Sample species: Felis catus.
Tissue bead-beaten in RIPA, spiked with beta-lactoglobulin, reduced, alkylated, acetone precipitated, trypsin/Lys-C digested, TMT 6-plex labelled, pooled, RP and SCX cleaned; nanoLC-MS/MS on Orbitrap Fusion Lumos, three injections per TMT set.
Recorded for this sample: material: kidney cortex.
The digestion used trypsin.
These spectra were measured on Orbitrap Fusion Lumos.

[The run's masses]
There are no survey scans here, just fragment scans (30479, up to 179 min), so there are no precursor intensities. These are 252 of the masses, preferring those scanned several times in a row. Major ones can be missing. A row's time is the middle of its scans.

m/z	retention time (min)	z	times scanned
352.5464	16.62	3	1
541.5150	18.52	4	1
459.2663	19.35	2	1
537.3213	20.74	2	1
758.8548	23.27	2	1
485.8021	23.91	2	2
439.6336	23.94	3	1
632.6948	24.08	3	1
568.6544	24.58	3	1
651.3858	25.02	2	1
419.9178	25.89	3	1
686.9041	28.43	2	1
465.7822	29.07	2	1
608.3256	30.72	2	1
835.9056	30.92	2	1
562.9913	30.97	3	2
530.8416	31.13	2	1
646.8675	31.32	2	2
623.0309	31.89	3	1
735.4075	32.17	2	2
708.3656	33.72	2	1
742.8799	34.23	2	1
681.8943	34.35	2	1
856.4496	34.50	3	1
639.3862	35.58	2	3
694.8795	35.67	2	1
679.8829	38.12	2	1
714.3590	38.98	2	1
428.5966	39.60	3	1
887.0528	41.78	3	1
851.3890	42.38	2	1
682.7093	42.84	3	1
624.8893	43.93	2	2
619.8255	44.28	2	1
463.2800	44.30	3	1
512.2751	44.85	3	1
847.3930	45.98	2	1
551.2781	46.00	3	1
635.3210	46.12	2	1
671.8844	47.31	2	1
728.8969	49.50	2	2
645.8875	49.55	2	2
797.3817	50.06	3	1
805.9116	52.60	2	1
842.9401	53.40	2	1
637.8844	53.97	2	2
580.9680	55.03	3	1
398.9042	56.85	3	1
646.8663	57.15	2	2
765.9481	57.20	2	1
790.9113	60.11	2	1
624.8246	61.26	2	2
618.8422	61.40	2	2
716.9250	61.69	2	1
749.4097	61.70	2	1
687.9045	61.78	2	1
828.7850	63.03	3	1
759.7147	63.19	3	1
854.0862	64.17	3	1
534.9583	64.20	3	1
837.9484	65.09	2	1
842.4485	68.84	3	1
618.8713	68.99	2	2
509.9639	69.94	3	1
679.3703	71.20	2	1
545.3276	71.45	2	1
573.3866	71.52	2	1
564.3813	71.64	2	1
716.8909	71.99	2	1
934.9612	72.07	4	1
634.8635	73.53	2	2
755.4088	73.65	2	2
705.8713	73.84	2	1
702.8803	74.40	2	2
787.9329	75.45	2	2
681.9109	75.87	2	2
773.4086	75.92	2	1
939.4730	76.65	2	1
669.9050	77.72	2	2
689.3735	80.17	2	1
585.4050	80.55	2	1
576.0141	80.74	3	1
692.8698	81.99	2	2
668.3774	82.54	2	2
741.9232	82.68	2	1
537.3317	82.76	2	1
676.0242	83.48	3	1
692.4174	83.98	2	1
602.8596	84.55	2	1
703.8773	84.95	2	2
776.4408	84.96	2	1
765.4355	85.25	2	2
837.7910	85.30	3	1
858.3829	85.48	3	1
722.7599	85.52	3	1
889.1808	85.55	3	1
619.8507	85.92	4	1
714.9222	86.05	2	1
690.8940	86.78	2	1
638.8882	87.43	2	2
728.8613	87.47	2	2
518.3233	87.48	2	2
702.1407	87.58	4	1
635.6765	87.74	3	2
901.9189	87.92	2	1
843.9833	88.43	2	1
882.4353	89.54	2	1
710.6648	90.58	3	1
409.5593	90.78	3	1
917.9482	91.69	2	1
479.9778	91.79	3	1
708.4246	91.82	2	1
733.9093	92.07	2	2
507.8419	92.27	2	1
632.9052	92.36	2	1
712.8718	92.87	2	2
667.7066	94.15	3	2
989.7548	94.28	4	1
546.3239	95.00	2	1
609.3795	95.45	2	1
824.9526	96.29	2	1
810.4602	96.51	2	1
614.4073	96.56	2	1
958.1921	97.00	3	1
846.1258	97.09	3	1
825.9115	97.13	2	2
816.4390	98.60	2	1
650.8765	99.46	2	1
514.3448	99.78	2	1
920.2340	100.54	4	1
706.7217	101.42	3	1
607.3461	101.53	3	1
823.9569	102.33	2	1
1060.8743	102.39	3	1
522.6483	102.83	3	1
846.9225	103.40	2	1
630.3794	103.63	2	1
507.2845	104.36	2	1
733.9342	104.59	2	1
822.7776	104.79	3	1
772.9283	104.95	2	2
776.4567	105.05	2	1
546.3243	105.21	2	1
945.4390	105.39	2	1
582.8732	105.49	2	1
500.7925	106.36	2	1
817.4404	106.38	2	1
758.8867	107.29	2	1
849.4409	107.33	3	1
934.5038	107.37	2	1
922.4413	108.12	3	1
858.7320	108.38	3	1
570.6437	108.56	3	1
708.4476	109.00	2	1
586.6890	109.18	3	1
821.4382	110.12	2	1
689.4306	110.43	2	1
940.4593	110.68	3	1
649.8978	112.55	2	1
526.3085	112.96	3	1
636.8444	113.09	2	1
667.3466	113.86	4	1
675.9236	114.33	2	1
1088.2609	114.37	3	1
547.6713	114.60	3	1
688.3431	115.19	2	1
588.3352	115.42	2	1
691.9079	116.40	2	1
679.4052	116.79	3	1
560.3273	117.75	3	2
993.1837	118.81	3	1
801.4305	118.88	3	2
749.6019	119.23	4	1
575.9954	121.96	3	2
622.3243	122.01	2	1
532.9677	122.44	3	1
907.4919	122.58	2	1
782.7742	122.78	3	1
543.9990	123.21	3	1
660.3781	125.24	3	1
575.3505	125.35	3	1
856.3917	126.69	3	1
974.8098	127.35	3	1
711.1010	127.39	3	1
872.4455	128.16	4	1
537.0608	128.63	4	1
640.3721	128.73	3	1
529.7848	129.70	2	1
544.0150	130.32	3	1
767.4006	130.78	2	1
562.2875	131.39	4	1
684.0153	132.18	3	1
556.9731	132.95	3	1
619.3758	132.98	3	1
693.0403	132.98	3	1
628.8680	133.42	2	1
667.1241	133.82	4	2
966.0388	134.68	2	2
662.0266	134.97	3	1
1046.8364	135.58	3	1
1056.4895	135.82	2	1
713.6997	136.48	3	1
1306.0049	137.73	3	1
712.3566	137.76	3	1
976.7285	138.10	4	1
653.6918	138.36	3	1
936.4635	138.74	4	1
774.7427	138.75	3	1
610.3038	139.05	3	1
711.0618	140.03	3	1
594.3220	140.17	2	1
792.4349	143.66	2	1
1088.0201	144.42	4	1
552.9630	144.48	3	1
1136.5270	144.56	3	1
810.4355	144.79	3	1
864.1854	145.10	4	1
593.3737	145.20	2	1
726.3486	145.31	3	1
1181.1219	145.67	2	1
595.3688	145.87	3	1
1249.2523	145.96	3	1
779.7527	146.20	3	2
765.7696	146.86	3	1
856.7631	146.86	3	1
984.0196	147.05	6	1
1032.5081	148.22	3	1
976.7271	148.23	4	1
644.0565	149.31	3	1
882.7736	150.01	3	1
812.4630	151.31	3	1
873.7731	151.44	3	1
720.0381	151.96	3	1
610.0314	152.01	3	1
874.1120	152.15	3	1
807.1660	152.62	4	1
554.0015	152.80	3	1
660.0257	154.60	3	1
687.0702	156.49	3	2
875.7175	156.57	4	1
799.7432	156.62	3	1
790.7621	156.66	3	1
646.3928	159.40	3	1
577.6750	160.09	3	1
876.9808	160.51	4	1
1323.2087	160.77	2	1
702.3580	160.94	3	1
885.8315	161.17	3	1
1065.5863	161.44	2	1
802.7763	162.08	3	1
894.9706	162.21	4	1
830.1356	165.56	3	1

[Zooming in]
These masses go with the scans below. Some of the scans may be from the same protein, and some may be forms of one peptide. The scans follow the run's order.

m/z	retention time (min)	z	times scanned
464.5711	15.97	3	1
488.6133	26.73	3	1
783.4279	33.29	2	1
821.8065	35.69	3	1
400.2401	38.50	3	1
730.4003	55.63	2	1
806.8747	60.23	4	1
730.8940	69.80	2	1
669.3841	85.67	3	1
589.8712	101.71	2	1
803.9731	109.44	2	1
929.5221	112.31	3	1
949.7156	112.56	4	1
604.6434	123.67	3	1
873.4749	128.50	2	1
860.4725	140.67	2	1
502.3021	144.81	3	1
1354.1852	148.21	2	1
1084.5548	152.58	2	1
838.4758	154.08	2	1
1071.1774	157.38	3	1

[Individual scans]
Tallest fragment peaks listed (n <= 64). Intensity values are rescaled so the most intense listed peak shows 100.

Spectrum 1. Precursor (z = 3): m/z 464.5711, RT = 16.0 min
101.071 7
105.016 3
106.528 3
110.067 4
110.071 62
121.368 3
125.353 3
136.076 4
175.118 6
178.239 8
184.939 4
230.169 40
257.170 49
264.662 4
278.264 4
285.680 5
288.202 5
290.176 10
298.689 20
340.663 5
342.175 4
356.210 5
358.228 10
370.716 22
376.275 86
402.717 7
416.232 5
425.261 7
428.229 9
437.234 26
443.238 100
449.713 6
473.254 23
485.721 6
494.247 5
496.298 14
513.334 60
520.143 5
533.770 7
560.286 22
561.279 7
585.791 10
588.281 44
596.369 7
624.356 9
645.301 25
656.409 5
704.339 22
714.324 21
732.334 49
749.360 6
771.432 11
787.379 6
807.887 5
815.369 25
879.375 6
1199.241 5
Peak identities:
y1: 376.275
y2: 513.334
y2(2+): 257.170
y5(2+): 402.717
b1: 358.228
b2: 473.254
b3: 588.281
b4: 645.301
b5: 732.334
b6: 879.375
y3-CH4SO: 596.369
y5-CH4SO(2+): 370.716
b5-H2O: 714.324
b6-CH4SO: 815.369
a3: 560.286
a5: 704.339
p-CH4SO(3+): 443.238
Imm-Q: 101.071
Imm-H: 110.071
tag ion: 230.169
What it could be:
1. (+229.16)-QDDGSM(+15.99)HK(+229.16) (confidence 0.99)
From: Protein-glutamine gamma-glutamyltransferase 2 (TGM2, A0ABI7XZM1)

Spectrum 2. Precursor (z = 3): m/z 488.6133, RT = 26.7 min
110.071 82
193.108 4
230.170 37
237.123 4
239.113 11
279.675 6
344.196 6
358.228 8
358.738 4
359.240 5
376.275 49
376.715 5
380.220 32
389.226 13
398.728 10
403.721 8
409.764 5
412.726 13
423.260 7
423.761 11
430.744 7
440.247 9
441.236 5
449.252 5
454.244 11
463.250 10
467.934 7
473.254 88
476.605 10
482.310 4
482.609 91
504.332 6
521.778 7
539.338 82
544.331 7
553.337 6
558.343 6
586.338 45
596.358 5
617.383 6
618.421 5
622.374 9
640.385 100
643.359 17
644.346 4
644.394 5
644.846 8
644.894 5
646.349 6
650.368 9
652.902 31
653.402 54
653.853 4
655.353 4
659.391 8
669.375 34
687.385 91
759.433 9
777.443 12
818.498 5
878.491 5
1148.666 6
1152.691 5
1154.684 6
Peak identities:
y1: 376.275
y2: 539.338
y3: 640.385
y4: 777.443
y4(2+): 389.226
y5: 878.491
b1: 358.228
b2: 473.254
b3: 586.338
b4: 687.385
b5(2+): 412.726
b6(2+): 463.250
y3-H2O: 622.374
y4-H2O: 759.433
y4-H2O(2+): 380.220
y5-H2O(2+): 430.744
b4-H2O: 669.375
b5-H2O(2+): 403.721
b6-H2O(2+): 454.244
a3: 558.343
a4: 659.391
p-H2O(3+): 482.609
internal TH: 239.113
Imm-H: 110.071
tag ion: 230.170
What it could be:
1. (+229.16)-QDITHTYK(+229.16) (confidence 0.99)
From: Protein-glutamine gamma-glutamyltransferase 2 (TGM2, A0ABI7XZM1)

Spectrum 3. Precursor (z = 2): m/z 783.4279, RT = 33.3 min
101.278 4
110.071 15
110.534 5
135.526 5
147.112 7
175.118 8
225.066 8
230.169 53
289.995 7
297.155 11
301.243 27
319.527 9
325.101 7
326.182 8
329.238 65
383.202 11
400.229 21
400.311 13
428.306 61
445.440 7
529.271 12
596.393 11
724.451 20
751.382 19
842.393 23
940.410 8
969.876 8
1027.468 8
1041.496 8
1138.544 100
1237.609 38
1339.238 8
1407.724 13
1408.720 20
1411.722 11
Peak identities:
y1: 175.118
y4: 400.229
y5: 529.271
y8: 842.393
y10: 1041.496
y11: 1138.544
y12: 1237.609
b1: 329.238
b2: 428.306
b4: 596.393
b5: 724.451
y3-NH3: 326.182
y4-NH3: 383.202
a1: 301.243
a2: 400.311
internal PAQ: 297.155
tag ion: 230.169
What it could be:
1. (+229.16)-VVPAQPSEEGPAR (confidence 0.99)
From: RRM domain-containing protein (EIF4B, A0ABI8AMC7)

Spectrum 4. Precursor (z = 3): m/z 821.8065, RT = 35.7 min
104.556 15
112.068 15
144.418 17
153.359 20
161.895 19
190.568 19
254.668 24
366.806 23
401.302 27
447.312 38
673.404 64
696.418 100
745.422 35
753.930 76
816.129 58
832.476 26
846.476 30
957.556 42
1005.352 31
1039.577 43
Peak identities:
y2: 447.312
y4: 673.404
y7: 957.556
y17(2+): 1039.577
b10(2+): 696.418
b11(2+): 753.930
b13(2+): 846.476
b11-NH3(2+): 745.422
p-NH3(3+): 816.129
What it could be:
1. (+229.16)-RPLRPQVVTDDGQVPEAK(+229.16) (confidence 0.90)
From: Adipocyte plasma membrane-associated protein (APMAP, A0ABI7VY13)

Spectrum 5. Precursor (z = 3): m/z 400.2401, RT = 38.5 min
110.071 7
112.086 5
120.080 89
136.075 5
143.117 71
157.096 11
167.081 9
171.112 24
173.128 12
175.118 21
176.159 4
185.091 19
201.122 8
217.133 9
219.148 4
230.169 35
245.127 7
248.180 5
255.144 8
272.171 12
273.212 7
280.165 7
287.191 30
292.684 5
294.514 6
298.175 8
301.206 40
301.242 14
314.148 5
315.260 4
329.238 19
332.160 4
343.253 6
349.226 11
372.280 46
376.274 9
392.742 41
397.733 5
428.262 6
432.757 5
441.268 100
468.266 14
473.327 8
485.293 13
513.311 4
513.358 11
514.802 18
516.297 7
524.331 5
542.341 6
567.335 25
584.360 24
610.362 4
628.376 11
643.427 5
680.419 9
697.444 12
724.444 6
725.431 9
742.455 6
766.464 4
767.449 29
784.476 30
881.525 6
Peak identities: nothing assigned
What it could be: unassigned

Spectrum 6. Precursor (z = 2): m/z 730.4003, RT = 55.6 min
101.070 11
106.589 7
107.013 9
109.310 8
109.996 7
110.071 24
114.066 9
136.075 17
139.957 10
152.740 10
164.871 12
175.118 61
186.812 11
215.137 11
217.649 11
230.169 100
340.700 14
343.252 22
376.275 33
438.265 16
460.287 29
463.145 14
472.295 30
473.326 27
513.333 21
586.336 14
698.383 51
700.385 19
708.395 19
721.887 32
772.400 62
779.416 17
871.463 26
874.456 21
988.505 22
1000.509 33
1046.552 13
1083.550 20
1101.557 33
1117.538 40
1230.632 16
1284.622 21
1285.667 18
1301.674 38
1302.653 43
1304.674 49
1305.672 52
Peak identities:
y1: 175.118
y4: 460.287
y8: 874.456
y9: 988.505
y10: 1117.538
b1: 343.252
b2: 472.295
b3: 586.336
b5: 772.400
b6: 871.463
b7: 1000.509
b8: 1101.557
b10: 1285.667
b8-H2O: 1083.550
p-NH3(2+): 721.887
tag ion: 230.169
What it could be:
1. (+229.16)-LENGEVETIAR (confidence 0.99)
From: Adipocyte plasma membrane-associated protein (APMAP, A0ABI7VY13)

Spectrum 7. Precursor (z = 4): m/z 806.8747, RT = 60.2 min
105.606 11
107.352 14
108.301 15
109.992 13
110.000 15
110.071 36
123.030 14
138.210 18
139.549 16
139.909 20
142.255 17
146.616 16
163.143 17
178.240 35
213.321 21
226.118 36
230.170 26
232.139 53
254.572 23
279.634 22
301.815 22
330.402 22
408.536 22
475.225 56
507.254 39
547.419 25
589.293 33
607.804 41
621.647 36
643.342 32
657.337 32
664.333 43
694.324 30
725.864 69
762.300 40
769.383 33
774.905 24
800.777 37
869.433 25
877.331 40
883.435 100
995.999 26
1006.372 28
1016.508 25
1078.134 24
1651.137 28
Peak identities:
y2: 232.139
y5: 475.225
y8: 762.300
y9: 877.331
y10: 1006.372
b8(2+): 607.804
b9(2+): 657.337
b10(2+): 725.864
b11(2+): 769.383
b13(2+): 883.435
b13(3+): 589.293
b14(3+): 621.647
b15(2+): 995.999
b15(3+): 664.333
internal PQ: 226.118
Imm-H: 110.071
tag ion: 230.170
What it could be:
1. (+229.16)-FPDREENPVHSVEPQVQEN(+0.98)GDDAGDGR picked at isotope +1 (confidence 0.90)
From: Vigilin (HDLBP, A0ABI7XHM9)

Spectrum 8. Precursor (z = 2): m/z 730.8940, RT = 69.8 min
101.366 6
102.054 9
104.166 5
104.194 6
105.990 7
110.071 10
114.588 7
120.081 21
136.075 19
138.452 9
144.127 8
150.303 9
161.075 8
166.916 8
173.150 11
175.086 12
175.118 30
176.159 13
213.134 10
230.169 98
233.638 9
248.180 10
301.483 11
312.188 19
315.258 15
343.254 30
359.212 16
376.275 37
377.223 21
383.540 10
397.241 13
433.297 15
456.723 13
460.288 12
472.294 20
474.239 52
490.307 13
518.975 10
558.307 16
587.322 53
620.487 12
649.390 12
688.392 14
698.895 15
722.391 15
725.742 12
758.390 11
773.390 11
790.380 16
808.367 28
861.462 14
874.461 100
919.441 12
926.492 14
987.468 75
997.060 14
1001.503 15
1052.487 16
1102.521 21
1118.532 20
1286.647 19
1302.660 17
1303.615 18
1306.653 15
Against scan 6, this peptide measures about 0.99 Da heavier. The peaks in common include scan 6's b1, b2, y1, y4 and y8. Shifted by that mass: scan 6's b3 to 587.322, b5 to 773.390, b7 to 1001.503, b10 to 1286.647, y10 to 1118.532.
Peak identities:
y1: 175.118
y4: 460.288
y6: 688.392
y8: 874.461
y10: 1118.532
b1: 343.254
b2: 472.294
b3: 587.322
b5: 773.390
b7: 1001.503
b10: 1286.647
a1: 315.258
Imm-E: 102.054
tag ion: 230.169
What it could be:
1. (+229.16)-LEN(+0.98)GEVETIAR (confidence 0.98)
From: Adipocyte plasma membrane-associated protein (APMAP, A0ABI7VY13)

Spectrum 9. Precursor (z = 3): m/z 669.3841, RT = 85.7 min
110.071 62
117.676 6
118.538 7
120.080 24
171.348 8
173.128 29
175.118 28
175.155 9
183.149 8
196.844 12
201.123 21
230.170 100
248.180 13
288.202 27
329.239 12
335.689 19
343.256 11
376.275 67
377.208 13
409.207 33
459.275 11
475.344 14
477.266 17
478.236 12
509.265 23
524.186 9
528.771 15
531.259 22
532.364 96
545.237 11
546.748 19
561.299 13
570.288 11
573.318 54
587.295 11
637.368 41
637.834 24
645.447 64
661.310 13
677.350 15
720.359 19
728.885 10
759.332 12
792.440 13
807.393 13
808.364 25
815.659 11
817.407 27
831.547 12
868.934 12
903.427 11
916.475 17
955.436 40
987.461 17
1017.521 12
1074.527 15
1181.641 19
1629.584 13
Peak identities:
y1: 376.275
y2: 475.344
y3: 532.364
y4: 645.447
y6: 831.547
b2: 459.275
b3: 573.318
b5: 817.407
b6: 916.475
b7: 1017.521
tag ion: 230.170
What it could be:
1. (+229.16)-TQNPM(+15.99)VTGTSVLGVK(+229.16) (confidence 0.99)
From: Proteasome subunit beta (PSMB4, A0ABI7Z798)

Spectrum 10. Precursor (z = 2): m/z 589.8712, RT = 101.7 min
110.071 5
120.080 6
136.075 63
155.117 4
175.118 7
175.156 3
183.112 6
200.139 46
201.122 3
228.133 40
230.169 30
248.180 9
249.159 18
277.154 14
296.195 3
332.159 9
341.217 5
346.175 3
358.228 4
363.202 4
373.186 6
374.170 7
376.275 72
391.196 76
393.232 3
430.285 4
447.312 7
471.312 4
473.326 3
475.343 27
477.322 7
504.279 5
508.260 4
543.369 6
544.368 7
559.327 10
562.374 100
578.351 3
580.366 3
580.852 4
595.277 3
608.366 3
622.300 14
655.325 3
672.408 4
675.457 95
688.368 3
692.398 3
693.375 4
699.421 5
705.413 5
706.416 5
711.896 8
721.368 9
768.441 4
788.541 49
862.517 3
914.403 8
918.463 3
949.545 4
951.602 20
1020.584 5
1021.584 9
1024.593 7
Peak identities:
y1: 376.275
y2: 475.343
y3: 562.374
y4: 675.457
y5: 788.541
y6: 951.602
b2: 228.133
b3: 391.196
b4: 504.279
y3-H2O: 544.368
b3-H2O: 373.186
b3-NH3: 374.170
a2: 200.139
a3: 363.202
internal IS-H2O: 183.112
internal IS: 201.122
internal LY-CO: 249.159
internal LY: 277.154
Imm-Y: 136.075
tag ion: 230.169
What it could be:
1. NLYIISVK(+229.16) (confidence 0.99)
From: Large ribosomal subunit protein uL14 (RPL23, A0ABI8AEE6)

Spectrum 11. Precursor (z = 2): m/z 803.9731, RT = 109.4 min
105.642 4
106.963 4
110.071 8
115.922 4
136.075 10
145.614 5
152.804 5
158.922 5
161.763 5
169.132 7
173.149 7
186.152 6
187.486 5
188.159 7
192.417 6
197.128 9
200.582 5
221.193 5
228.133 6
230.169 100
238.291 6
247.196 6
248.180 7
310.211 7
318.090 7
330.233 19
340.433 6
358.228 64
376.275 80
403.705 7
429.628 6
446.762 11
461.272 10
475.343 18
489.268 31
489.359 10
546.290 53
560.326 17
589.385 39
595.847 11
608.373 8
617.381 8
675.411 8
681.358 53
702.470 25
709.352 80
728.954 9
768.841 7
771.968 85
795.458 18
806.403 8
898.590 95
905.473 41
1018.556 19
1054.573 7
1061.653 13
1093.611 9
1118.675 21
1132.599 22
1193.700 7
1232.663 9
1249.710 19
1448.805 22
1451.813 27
Peak identities:
y1: 376.275
y2: 475.343
y3: 589.385
y4: 702.470
y6: 898.590
y7: 1061.653
y8: 1118.675
y9: 1249.710
b1: 358.228
b2: 489.268
b3: 546.290
b4: 709.352
b5: 806.403
b6: 905.473
b7: 1018.556
b8: 1132.599
a1: 330.233
a2: 461.272
a4: 681.358
p-NH3(2+): 795.458
internal PV-CO: 169.132
internal PV: 197.128
internal LN: 228.133
internal PVL: 310.211
Imm-Y: 136.075
tag ion: 230.169
What it could be:
1. (+229.16)-QMGYPVLNVK(+229.16) (confidence 0.99)
From: Aminopeptidase (ENPEP, A0ABI7YXB6)

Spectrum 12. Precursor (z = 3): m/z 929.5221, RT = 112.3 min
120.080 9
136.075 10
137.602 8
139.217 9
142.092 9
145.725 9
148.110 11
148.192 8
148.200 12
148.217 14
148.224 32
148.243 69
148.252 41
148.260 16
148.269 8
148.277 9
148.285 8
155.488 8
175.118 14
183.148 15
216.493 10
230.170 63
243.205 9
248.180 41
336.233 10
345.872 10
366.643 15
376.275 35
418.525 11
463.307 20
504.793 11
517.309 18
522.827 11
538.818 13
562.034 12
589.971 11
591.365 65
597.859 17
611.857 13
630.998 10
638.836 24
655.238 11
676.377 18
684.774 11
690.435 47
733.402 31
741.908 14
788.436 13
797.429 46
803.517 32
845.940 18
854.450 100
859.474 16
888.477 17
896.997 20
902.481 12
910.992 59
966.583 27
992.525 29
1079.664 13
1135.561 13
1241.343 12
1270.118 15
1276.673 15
Peak identities:
y1: 376.275
y2: 463.307
y4: 591.365
y5: 690.435
y6: 803.517
y7: 966.583
y8: 1079.664
b4(2+): 504.793
b6(2+): 611.857
b7(2+): 676.377
b8(2+): 733.402
b9(2+): 797.429
b10(2+): 854.450
b11(2+): 910.992
b12(2+): 992.525
b10-NH3(2+): 845.940
b11-NH3(2+): 902.481
Imm-Y: 136.075
tag ion: 230.170
What it could be:
1. (+229.16)-YEK(+229.16)ETLENQNLYLVGASK(+229.16) (confidence 0.99)
From: Anoctamin (ANO10, A0ABI7WDH8)

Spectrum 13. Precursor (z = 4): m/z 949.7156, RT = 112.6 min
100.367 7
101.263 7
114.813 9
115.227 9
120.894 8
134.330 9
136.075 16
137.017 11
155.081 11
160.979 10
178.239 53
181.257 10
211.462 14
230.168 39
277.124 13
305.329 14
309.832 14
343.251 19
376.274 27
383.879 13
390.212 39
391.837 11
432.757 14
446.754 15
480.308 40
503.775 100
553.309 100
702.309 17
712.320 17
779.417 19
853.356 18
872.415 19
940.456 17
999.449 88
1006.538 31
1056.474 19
Peak identities:
y14(2+): 999.449
y15(2+): 1056.474
b2: 480.308
b5: 779.417
b5(2+): 390.212
b6(2+): 446.754
b7: 1006.538
b7(2+): 503.775
b8(2+): 553.309
Imm-Y: 136.075
tag ion: 230.168
What it could be:
1. (+229.16)-HLPSDINVYATTAANPTESSYAC(+57.02)YYDEK(+229.16)R picked at isotope +1 (confidence 0.90)
From: Legumain (LGMN, A0ABI7XKC3)

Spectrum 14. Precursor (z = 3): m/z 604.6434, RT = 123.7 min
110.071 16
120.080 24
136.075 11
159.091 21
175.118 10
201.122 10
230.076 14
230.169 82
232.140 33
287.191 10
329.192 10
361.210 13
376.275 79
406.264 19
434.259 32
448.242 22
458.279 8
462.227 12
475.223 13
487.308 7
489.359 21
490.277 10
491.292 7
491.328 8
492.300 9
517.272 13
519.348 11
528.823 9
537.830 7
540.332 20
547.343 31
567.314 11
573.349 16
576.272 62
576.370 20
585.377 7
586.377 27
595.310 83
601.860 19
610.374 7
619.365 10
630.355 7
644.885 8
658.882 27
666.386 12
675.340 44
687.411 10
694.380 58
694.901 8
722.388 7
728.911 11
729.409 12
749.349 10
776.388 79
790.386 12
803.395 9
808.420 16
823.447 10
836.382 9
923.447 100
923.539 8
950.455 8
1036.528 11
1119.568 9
Peak identities:
y1: 175.118
y2: 232.140
y4: 475.223
y5: 576.272
y6: 675.340
y7: 776.388
b1: 361.210
b2: 448.242
b3: 595.310
b4: 694.380
b5: 808.420
b6: 923.447
b7: 1036.528
b8-H2O: 1119.568
a3: 567.314
a4: 666.386
internal TV: 201.122
internal ND: 230.076
Imm-F: 120.080
tag ion: 230.169
What it could be:
1. (+229.16)-MSFVNDLTVTQDGR (confidence 0.99)
From: Adipocyte plasma membrane-associated protein (APMAP, A0ABI7VY13)

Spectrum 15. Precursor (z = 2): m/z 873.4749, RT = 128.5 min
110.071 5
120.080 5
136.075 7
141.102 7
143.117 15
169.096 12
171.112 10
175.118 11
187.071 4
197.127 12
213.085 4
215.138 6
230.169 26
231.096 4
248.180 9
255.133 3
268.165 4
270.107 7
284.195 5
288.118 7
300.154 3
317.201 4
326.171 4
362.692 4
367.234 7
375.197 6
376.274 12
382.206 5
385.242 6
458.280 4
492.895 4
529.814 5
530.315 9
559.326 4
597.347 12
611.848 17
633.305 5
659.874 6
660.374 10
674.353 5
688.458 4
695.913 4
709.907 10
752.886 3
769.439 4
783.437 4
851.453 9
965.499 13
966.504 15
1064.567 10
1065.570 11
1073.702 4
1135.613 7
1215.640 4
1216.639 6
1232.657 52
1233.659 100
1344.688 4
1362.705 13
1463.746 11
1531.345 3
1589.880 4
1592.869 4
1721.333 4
Peak identities:
y1: 175.118
y3: 375.197
y7: 851.453
y8: 965.499
y9: 1064.567
y10: 1135.613
y11: 1232.657
b2: 171.112
b3: 284.195
b4: 385.242
y11-NH3: 1215.640
b4-H2O: 367.234
a2: 143.117
internal PAV: 268.165
internal PAVN: 382.206
Imm-Y: 136.075
y8 M+1: 966.504
y9 M+1: 1065.570
What it could be:
1. GLLTEPAVNSYLLAER (confidence 0.99)
From: Protein-glutamine gamma-glutamyltransferase 2 (TGM2, A0ABI7XZM1)

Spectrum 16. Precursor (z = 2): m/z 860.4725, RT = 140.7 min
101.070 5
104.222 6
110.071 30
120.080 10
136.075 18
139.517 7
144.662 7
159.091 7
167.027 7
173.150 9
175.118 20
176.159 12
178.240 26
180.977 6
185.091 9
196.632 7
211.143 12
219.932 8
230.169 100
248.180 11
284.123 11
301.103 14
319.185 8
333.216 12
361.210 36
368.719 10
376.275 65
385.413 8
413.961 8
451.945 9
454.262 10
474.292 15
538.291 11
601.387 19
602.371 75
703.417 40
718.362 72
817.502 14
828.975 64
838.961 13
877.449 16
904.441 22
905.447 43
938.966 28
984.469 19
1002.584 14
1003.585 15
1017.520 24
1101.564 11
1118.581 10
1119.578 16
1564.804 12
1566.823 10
Peak identities:
y1: 376.275
y3: 602.371
y4: 703.417
y6: 1002.584
b1: 361.210
b2: 474.292
b4: 718.362
b5: 904.441
b6: 1017.520
b7: 1118.581
a1: 333.216
Imm-W: 159.091
tag ion: 230.169
y6 M+1: 1003.585
What it could be:
1. (+229.16)-MLEDWITPEK(+229.16) (confidence 0.99)
From: Aminopeptidase (ENPEP, A0ABI7YXB6)

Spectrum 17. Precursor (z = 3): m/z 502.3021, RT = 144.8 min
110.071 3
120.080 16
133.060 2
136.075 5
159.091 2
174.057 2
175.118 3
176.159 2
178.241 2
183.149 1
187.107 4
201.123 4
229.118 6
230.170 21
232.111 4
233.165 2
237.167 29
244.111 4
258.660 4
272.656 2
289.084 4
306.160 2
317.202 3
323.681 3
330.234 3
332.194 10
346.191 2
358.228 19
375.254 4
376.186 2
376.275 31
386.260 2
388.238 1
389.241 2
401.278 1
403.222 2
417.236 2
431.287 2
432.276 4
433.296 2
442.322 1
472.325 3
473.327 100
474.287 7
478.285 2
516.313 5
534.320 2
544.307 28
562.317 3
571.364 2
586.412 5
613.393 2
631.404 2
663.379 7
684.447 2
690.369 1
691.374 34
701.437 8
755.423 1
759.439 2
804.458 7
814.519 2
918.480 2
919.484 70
Peak identities:
y1: 376.275
y2: 473.327
y2(2+): 237.167
y3: 586.412
y4: 701.437
y5: 814.519
b1: 358.228
b2: 544.307
b3: 691.374
b4: 804.458
b5: 919.484
a1: 330.234
a2: 516.313
a3: 663.379
internal LD-CO: 201.123
internal LD: 229.118
internal FLD: 376.186
Imm-F: 120.080
Imm-W: 159.091
tag ion: 230.170
What it could be:
1. (+229.16)-QWFLDLPK(+229.16) (confidence 0.99)
From: Aminopeptidase (ENPEP, A0ABI7YXB6)

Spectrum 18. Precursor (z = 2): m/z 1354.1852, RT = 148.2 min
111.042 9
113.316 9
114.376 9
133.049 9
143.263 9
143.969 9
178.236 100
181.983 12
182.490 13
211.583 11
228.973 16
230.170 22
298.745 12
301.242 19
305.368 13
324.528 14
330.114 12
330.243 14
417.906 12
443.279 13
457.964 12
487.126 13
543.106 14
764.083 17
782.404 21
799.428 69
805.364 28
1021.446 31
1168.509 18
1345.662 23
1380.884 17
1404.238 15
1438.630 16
Peak identities:
y7: 799.428
b2: 443.279
b5: 805.364
b7: 1021.446
b8: 1168.509
b11: 1438.630
y7-NH3: 782.404
a1: 301.242
tag ion: 230.170
What it could be:
1. (+229.16)-VNC(+57.02)SDSEFAQALTAAIPPESLTR picked at isotope +1 (confidence 0.90)
From: MICOS complex subunit MIC60 (IMMT, A0ABI7VZU1)

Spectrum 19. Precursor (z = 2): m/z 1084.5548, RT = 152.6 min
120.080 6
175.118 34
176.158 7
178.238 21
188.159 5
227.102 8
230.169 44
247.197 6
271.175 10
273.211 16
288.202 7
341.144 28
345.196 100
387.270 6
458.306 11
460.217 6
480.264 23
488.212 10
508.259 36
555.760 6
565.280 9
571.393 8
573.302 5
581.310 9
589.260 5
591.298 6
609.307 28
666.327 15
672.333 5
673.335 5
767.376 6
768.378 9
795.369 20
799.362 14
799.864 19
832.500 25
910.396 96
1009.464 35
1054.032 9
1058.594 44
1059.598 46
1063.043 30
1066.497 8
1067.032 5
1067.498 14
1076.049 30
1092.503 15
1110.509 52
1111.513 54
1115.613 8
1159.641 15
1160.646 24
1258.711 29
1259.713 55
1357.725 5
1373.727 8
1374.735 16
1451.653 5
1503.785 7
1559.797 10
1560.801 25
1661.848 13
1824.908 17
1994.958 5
Peak identities:
y1: 175.118
y2: 288.202
y3: 387.270
y4: 458.306
y5: 571.393
y7: 832.500
y9: 1058.594
y10: 1159.641
y11: 1258.711
y12: 1373.727
y14: 1559.797
b1: 345.196
b2: 508.259
b3: 609.307
b4: 666.327
b5: 795.369
b6: 910.396
b7: 1009.464
b8: 1110.509
y2-NH3: 271.175
b3-H2O: 591.298
b8-H2O: 1092.503
a2: 480.264
a3: 581.310
a5: 767.376
p-NH3(2+): 1076.049
internal PE: 227.102
internal PEN: 341.144
internal PENF: 488.212
internal PENFLA: 672.333
Imm-F: 120.080
tag ion: 230.169
y9 M+1: 1059.598
b8 M+1: 1111.513
What it could be:
1. (+229.16)-DYTGEDVTPENFLAVLR (confidence 0.99)
From: Legumain (LGMN, A0ABI7XKC3)

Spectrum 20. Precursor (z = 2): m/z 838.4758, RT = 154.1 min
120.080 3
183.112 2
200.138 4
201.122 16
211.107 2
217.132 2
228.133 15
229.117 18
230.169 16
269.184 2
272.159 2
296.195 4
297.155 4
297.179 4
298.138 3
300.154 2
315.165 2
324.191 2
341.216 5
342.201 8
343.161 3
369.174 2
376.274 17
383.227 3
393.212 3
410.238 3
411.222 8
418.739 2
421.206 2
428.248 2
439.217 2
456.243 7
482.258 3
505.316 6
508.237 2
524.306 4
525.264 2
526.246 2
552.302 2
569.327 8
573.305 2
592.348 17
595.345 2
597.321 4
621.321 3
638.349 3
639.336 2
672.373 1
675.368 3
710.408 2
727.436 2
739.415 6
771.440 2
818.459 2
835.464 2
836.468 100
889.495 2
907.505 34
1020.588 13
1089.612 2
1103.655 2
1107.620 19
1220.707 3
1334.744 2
Peak identities:
y1: 376.274
y2: 505.316
y3: 592.348
y4: 739.415
y5: 836.468
y6: 907.505
y7: 1020.588
y8: 1107.620
y9: 1220.707
y10: 1334.744
b2: 229.117
b3: 342.201
b4: 456.243
b5: 569.327
y5-H2O: 818.459
y6-H2O: 889.495
y8-H2O: 1089.612
b2-H2O: 211.107
b3-H2O: 324.191
b4-NH3: 439.217
b5-NH3: 552.302
b6-H2O: 638.349
b6-NH3: 639.336
a2: 201.122
a4: 428.248
internal LN-CO: 200.138
internal LN: 228.133
internal SLA: 272.159
internal NLS-H2O: 297.155
internal NLS: 315.165
internal LLN: 341.216
Imm-F: 120.080
tag ion: 230.169
What it could be:
1. DLLNLSLAPFSEK(+229.16) (confidence 0.99)
From: Protein-glutamine gamma-glutamyltransferase 2 (TGM2, A0ABI7XZM1)

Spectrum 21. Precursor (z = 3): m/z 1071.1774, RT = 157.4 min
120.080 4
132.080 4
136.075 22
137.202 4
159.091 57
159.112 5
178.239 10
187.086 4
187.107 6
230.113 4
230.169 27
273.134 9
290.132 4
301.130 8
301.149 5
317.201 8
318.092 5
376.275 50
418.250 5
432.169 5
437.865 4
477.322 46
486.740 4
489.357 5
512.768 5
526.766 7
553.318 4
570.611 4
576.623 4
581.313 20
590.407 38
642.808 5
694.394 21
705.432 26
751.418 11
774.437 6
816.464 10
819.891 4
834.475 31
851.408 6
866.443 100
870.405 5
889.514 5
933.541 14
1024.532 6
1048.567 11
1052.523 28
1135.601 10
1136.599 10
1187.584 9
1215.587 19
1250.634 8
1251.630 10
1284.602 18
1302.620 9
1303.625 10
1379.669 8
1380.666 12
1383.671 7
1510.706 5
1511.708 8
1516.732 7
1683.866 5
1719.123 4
Peak identities:
y1: 376.275
y2: 477.322
y3: 590.407
y4: 705.432
y5: 834.475
y6: 933.541
y7: 1048.567
y8: 1135.601
y9: 1250.634
y10: 1379.669
y11: 1510.706
b1: 317.201
b2: 418.250
b3: 581.313
b4: 694.394
b5: 751.418
b6: 866.443
b7: 1052.523
b8: 1215.587
b9: 1302.620
y5-H2O: 816.464
b9-H2O: 1284.602
b10-H2O: 1383.671
a3: 553.318
a7: 1024.532
a8: 1187.584
internal SV-CO: 159.112
internal SV: 187.107
internal NW-CO: 273.134
internal NW: 301.130
internal SVN: 301.149
internal DSD: 318.092
internal NWM: 432.169
Imm-Y: 136.075
Imm-W: 159.091
tag ion: 230.169
y8 M+1: 1136.599
y9 M+1: 1251.630
b9 M+1: 1303.625
y10 M+1: 1380.666
y11 M+1: 1511.708
What it could be:
1. (+229.16)-STYLGDWYSVNWMEDSDVEDLTK(+229.16) (confidence 0.99)
From: Legumain (LGMN, A0ABI7XKC3)

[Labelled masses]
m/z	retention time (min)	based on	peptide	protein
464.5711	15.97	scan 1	(+229.16)-QDDGSM(+15.99)HK(+229.16)	TGM2
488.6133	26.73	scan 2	(+229.16)-QDITHTYK(+229.16)	TGM2
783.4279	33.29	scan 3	(+229.16)-VVPAQPSEEGPAR	EIF4B
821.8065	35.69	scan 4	(+229.16)-RPLRPQVVTDDGQVPEAK(+229.16)	APMAP
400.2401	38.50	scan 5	unlabelled	-
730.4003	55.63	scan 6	(+229.16)-LENGEVETIAR	APMAP
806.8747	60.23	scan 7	(+229.16)-FPDREENPVHSVEPQVQEN(+0.98)GDDAGDGR picked at isotope +1	HDLBP
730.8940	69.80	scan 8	(+229.16)-LEN(+0.98)GEVETIAR	APMAP
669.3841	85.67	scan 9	(+229.16)-TQNPM(+15.99)VTGTSVLGVK(+229.16)	PSMB4
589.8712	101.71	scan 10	NLYIISVK(+229.16)	RPL23
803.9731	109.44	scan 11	(+229.16)-QMGYPVLNVK(+229.16)	ENPEP
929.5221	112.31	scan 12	(+229.16)-YEK(+229.16)ETLENQNLYLVGASK(+229.16)	ANO10
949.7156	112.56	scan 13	(+229.16)-HLPSDINVYATTAANPTESSYAC(+57.02)YYDEK(+229.16)R picked at isotope +1	LGMN
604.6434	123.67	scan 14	(+229.16)-MSFVNDLTVTQDGR	APMAP
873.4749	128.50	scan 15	GLLTEPAVNSYLLAER	TGM2
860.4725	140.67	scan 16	(+229.16)-MLEDWITPEK(+229.16)	ENPEP
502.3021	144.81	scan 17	(+229.16)-QWFLDLPK(+229.16)	ENPEP
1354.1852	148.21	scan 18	(+229.16)-VNC(+57.02)SDSEFAQALTAAIPPESLTR picked at isotope +1	IMMT
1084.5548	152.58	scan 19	(+229.16)-DYTGEDVTPENFLAVLR	LGMN
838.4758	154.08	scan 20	DLLNLSLAPFSEK(+229.16)	TGM2
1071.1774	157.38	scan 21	(+229.16)-STYLGDWYSVNWMEDSDVEDLTK(+229.16)	LGMN

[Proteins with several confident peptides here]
- Scans 1, 2, 15 and 20: 4 peptides of Protein-glutamine gamma-glutamyltransferase 2 (TGM2, A0ABI7XZM1). These scans cover residues 510-517, 540-547, 631-643 and 668-683 of its 790 residues.
- Scans 4, 6, 8 and 14: 3 peptides of Adipocyte plasma membrane-associated protein (APMAP, A0ABI7VY13). These scans cover residues 83-100, 195-205 and 268-281 of its 487 residues.
- Scans 11, 16 and 17: 3 peptides of Aminopeptidase (ENPEP, A0ABI7YXB6). These scans cover residues 483-492, 536-545 and 943-950 of its 952 residues.
- Scans 13, 19 and 21: 3 peptides of Legumain (LGMN, A0ABI7XKC3). These scans cover residues 102-118 and 197-248 of its 433 residues.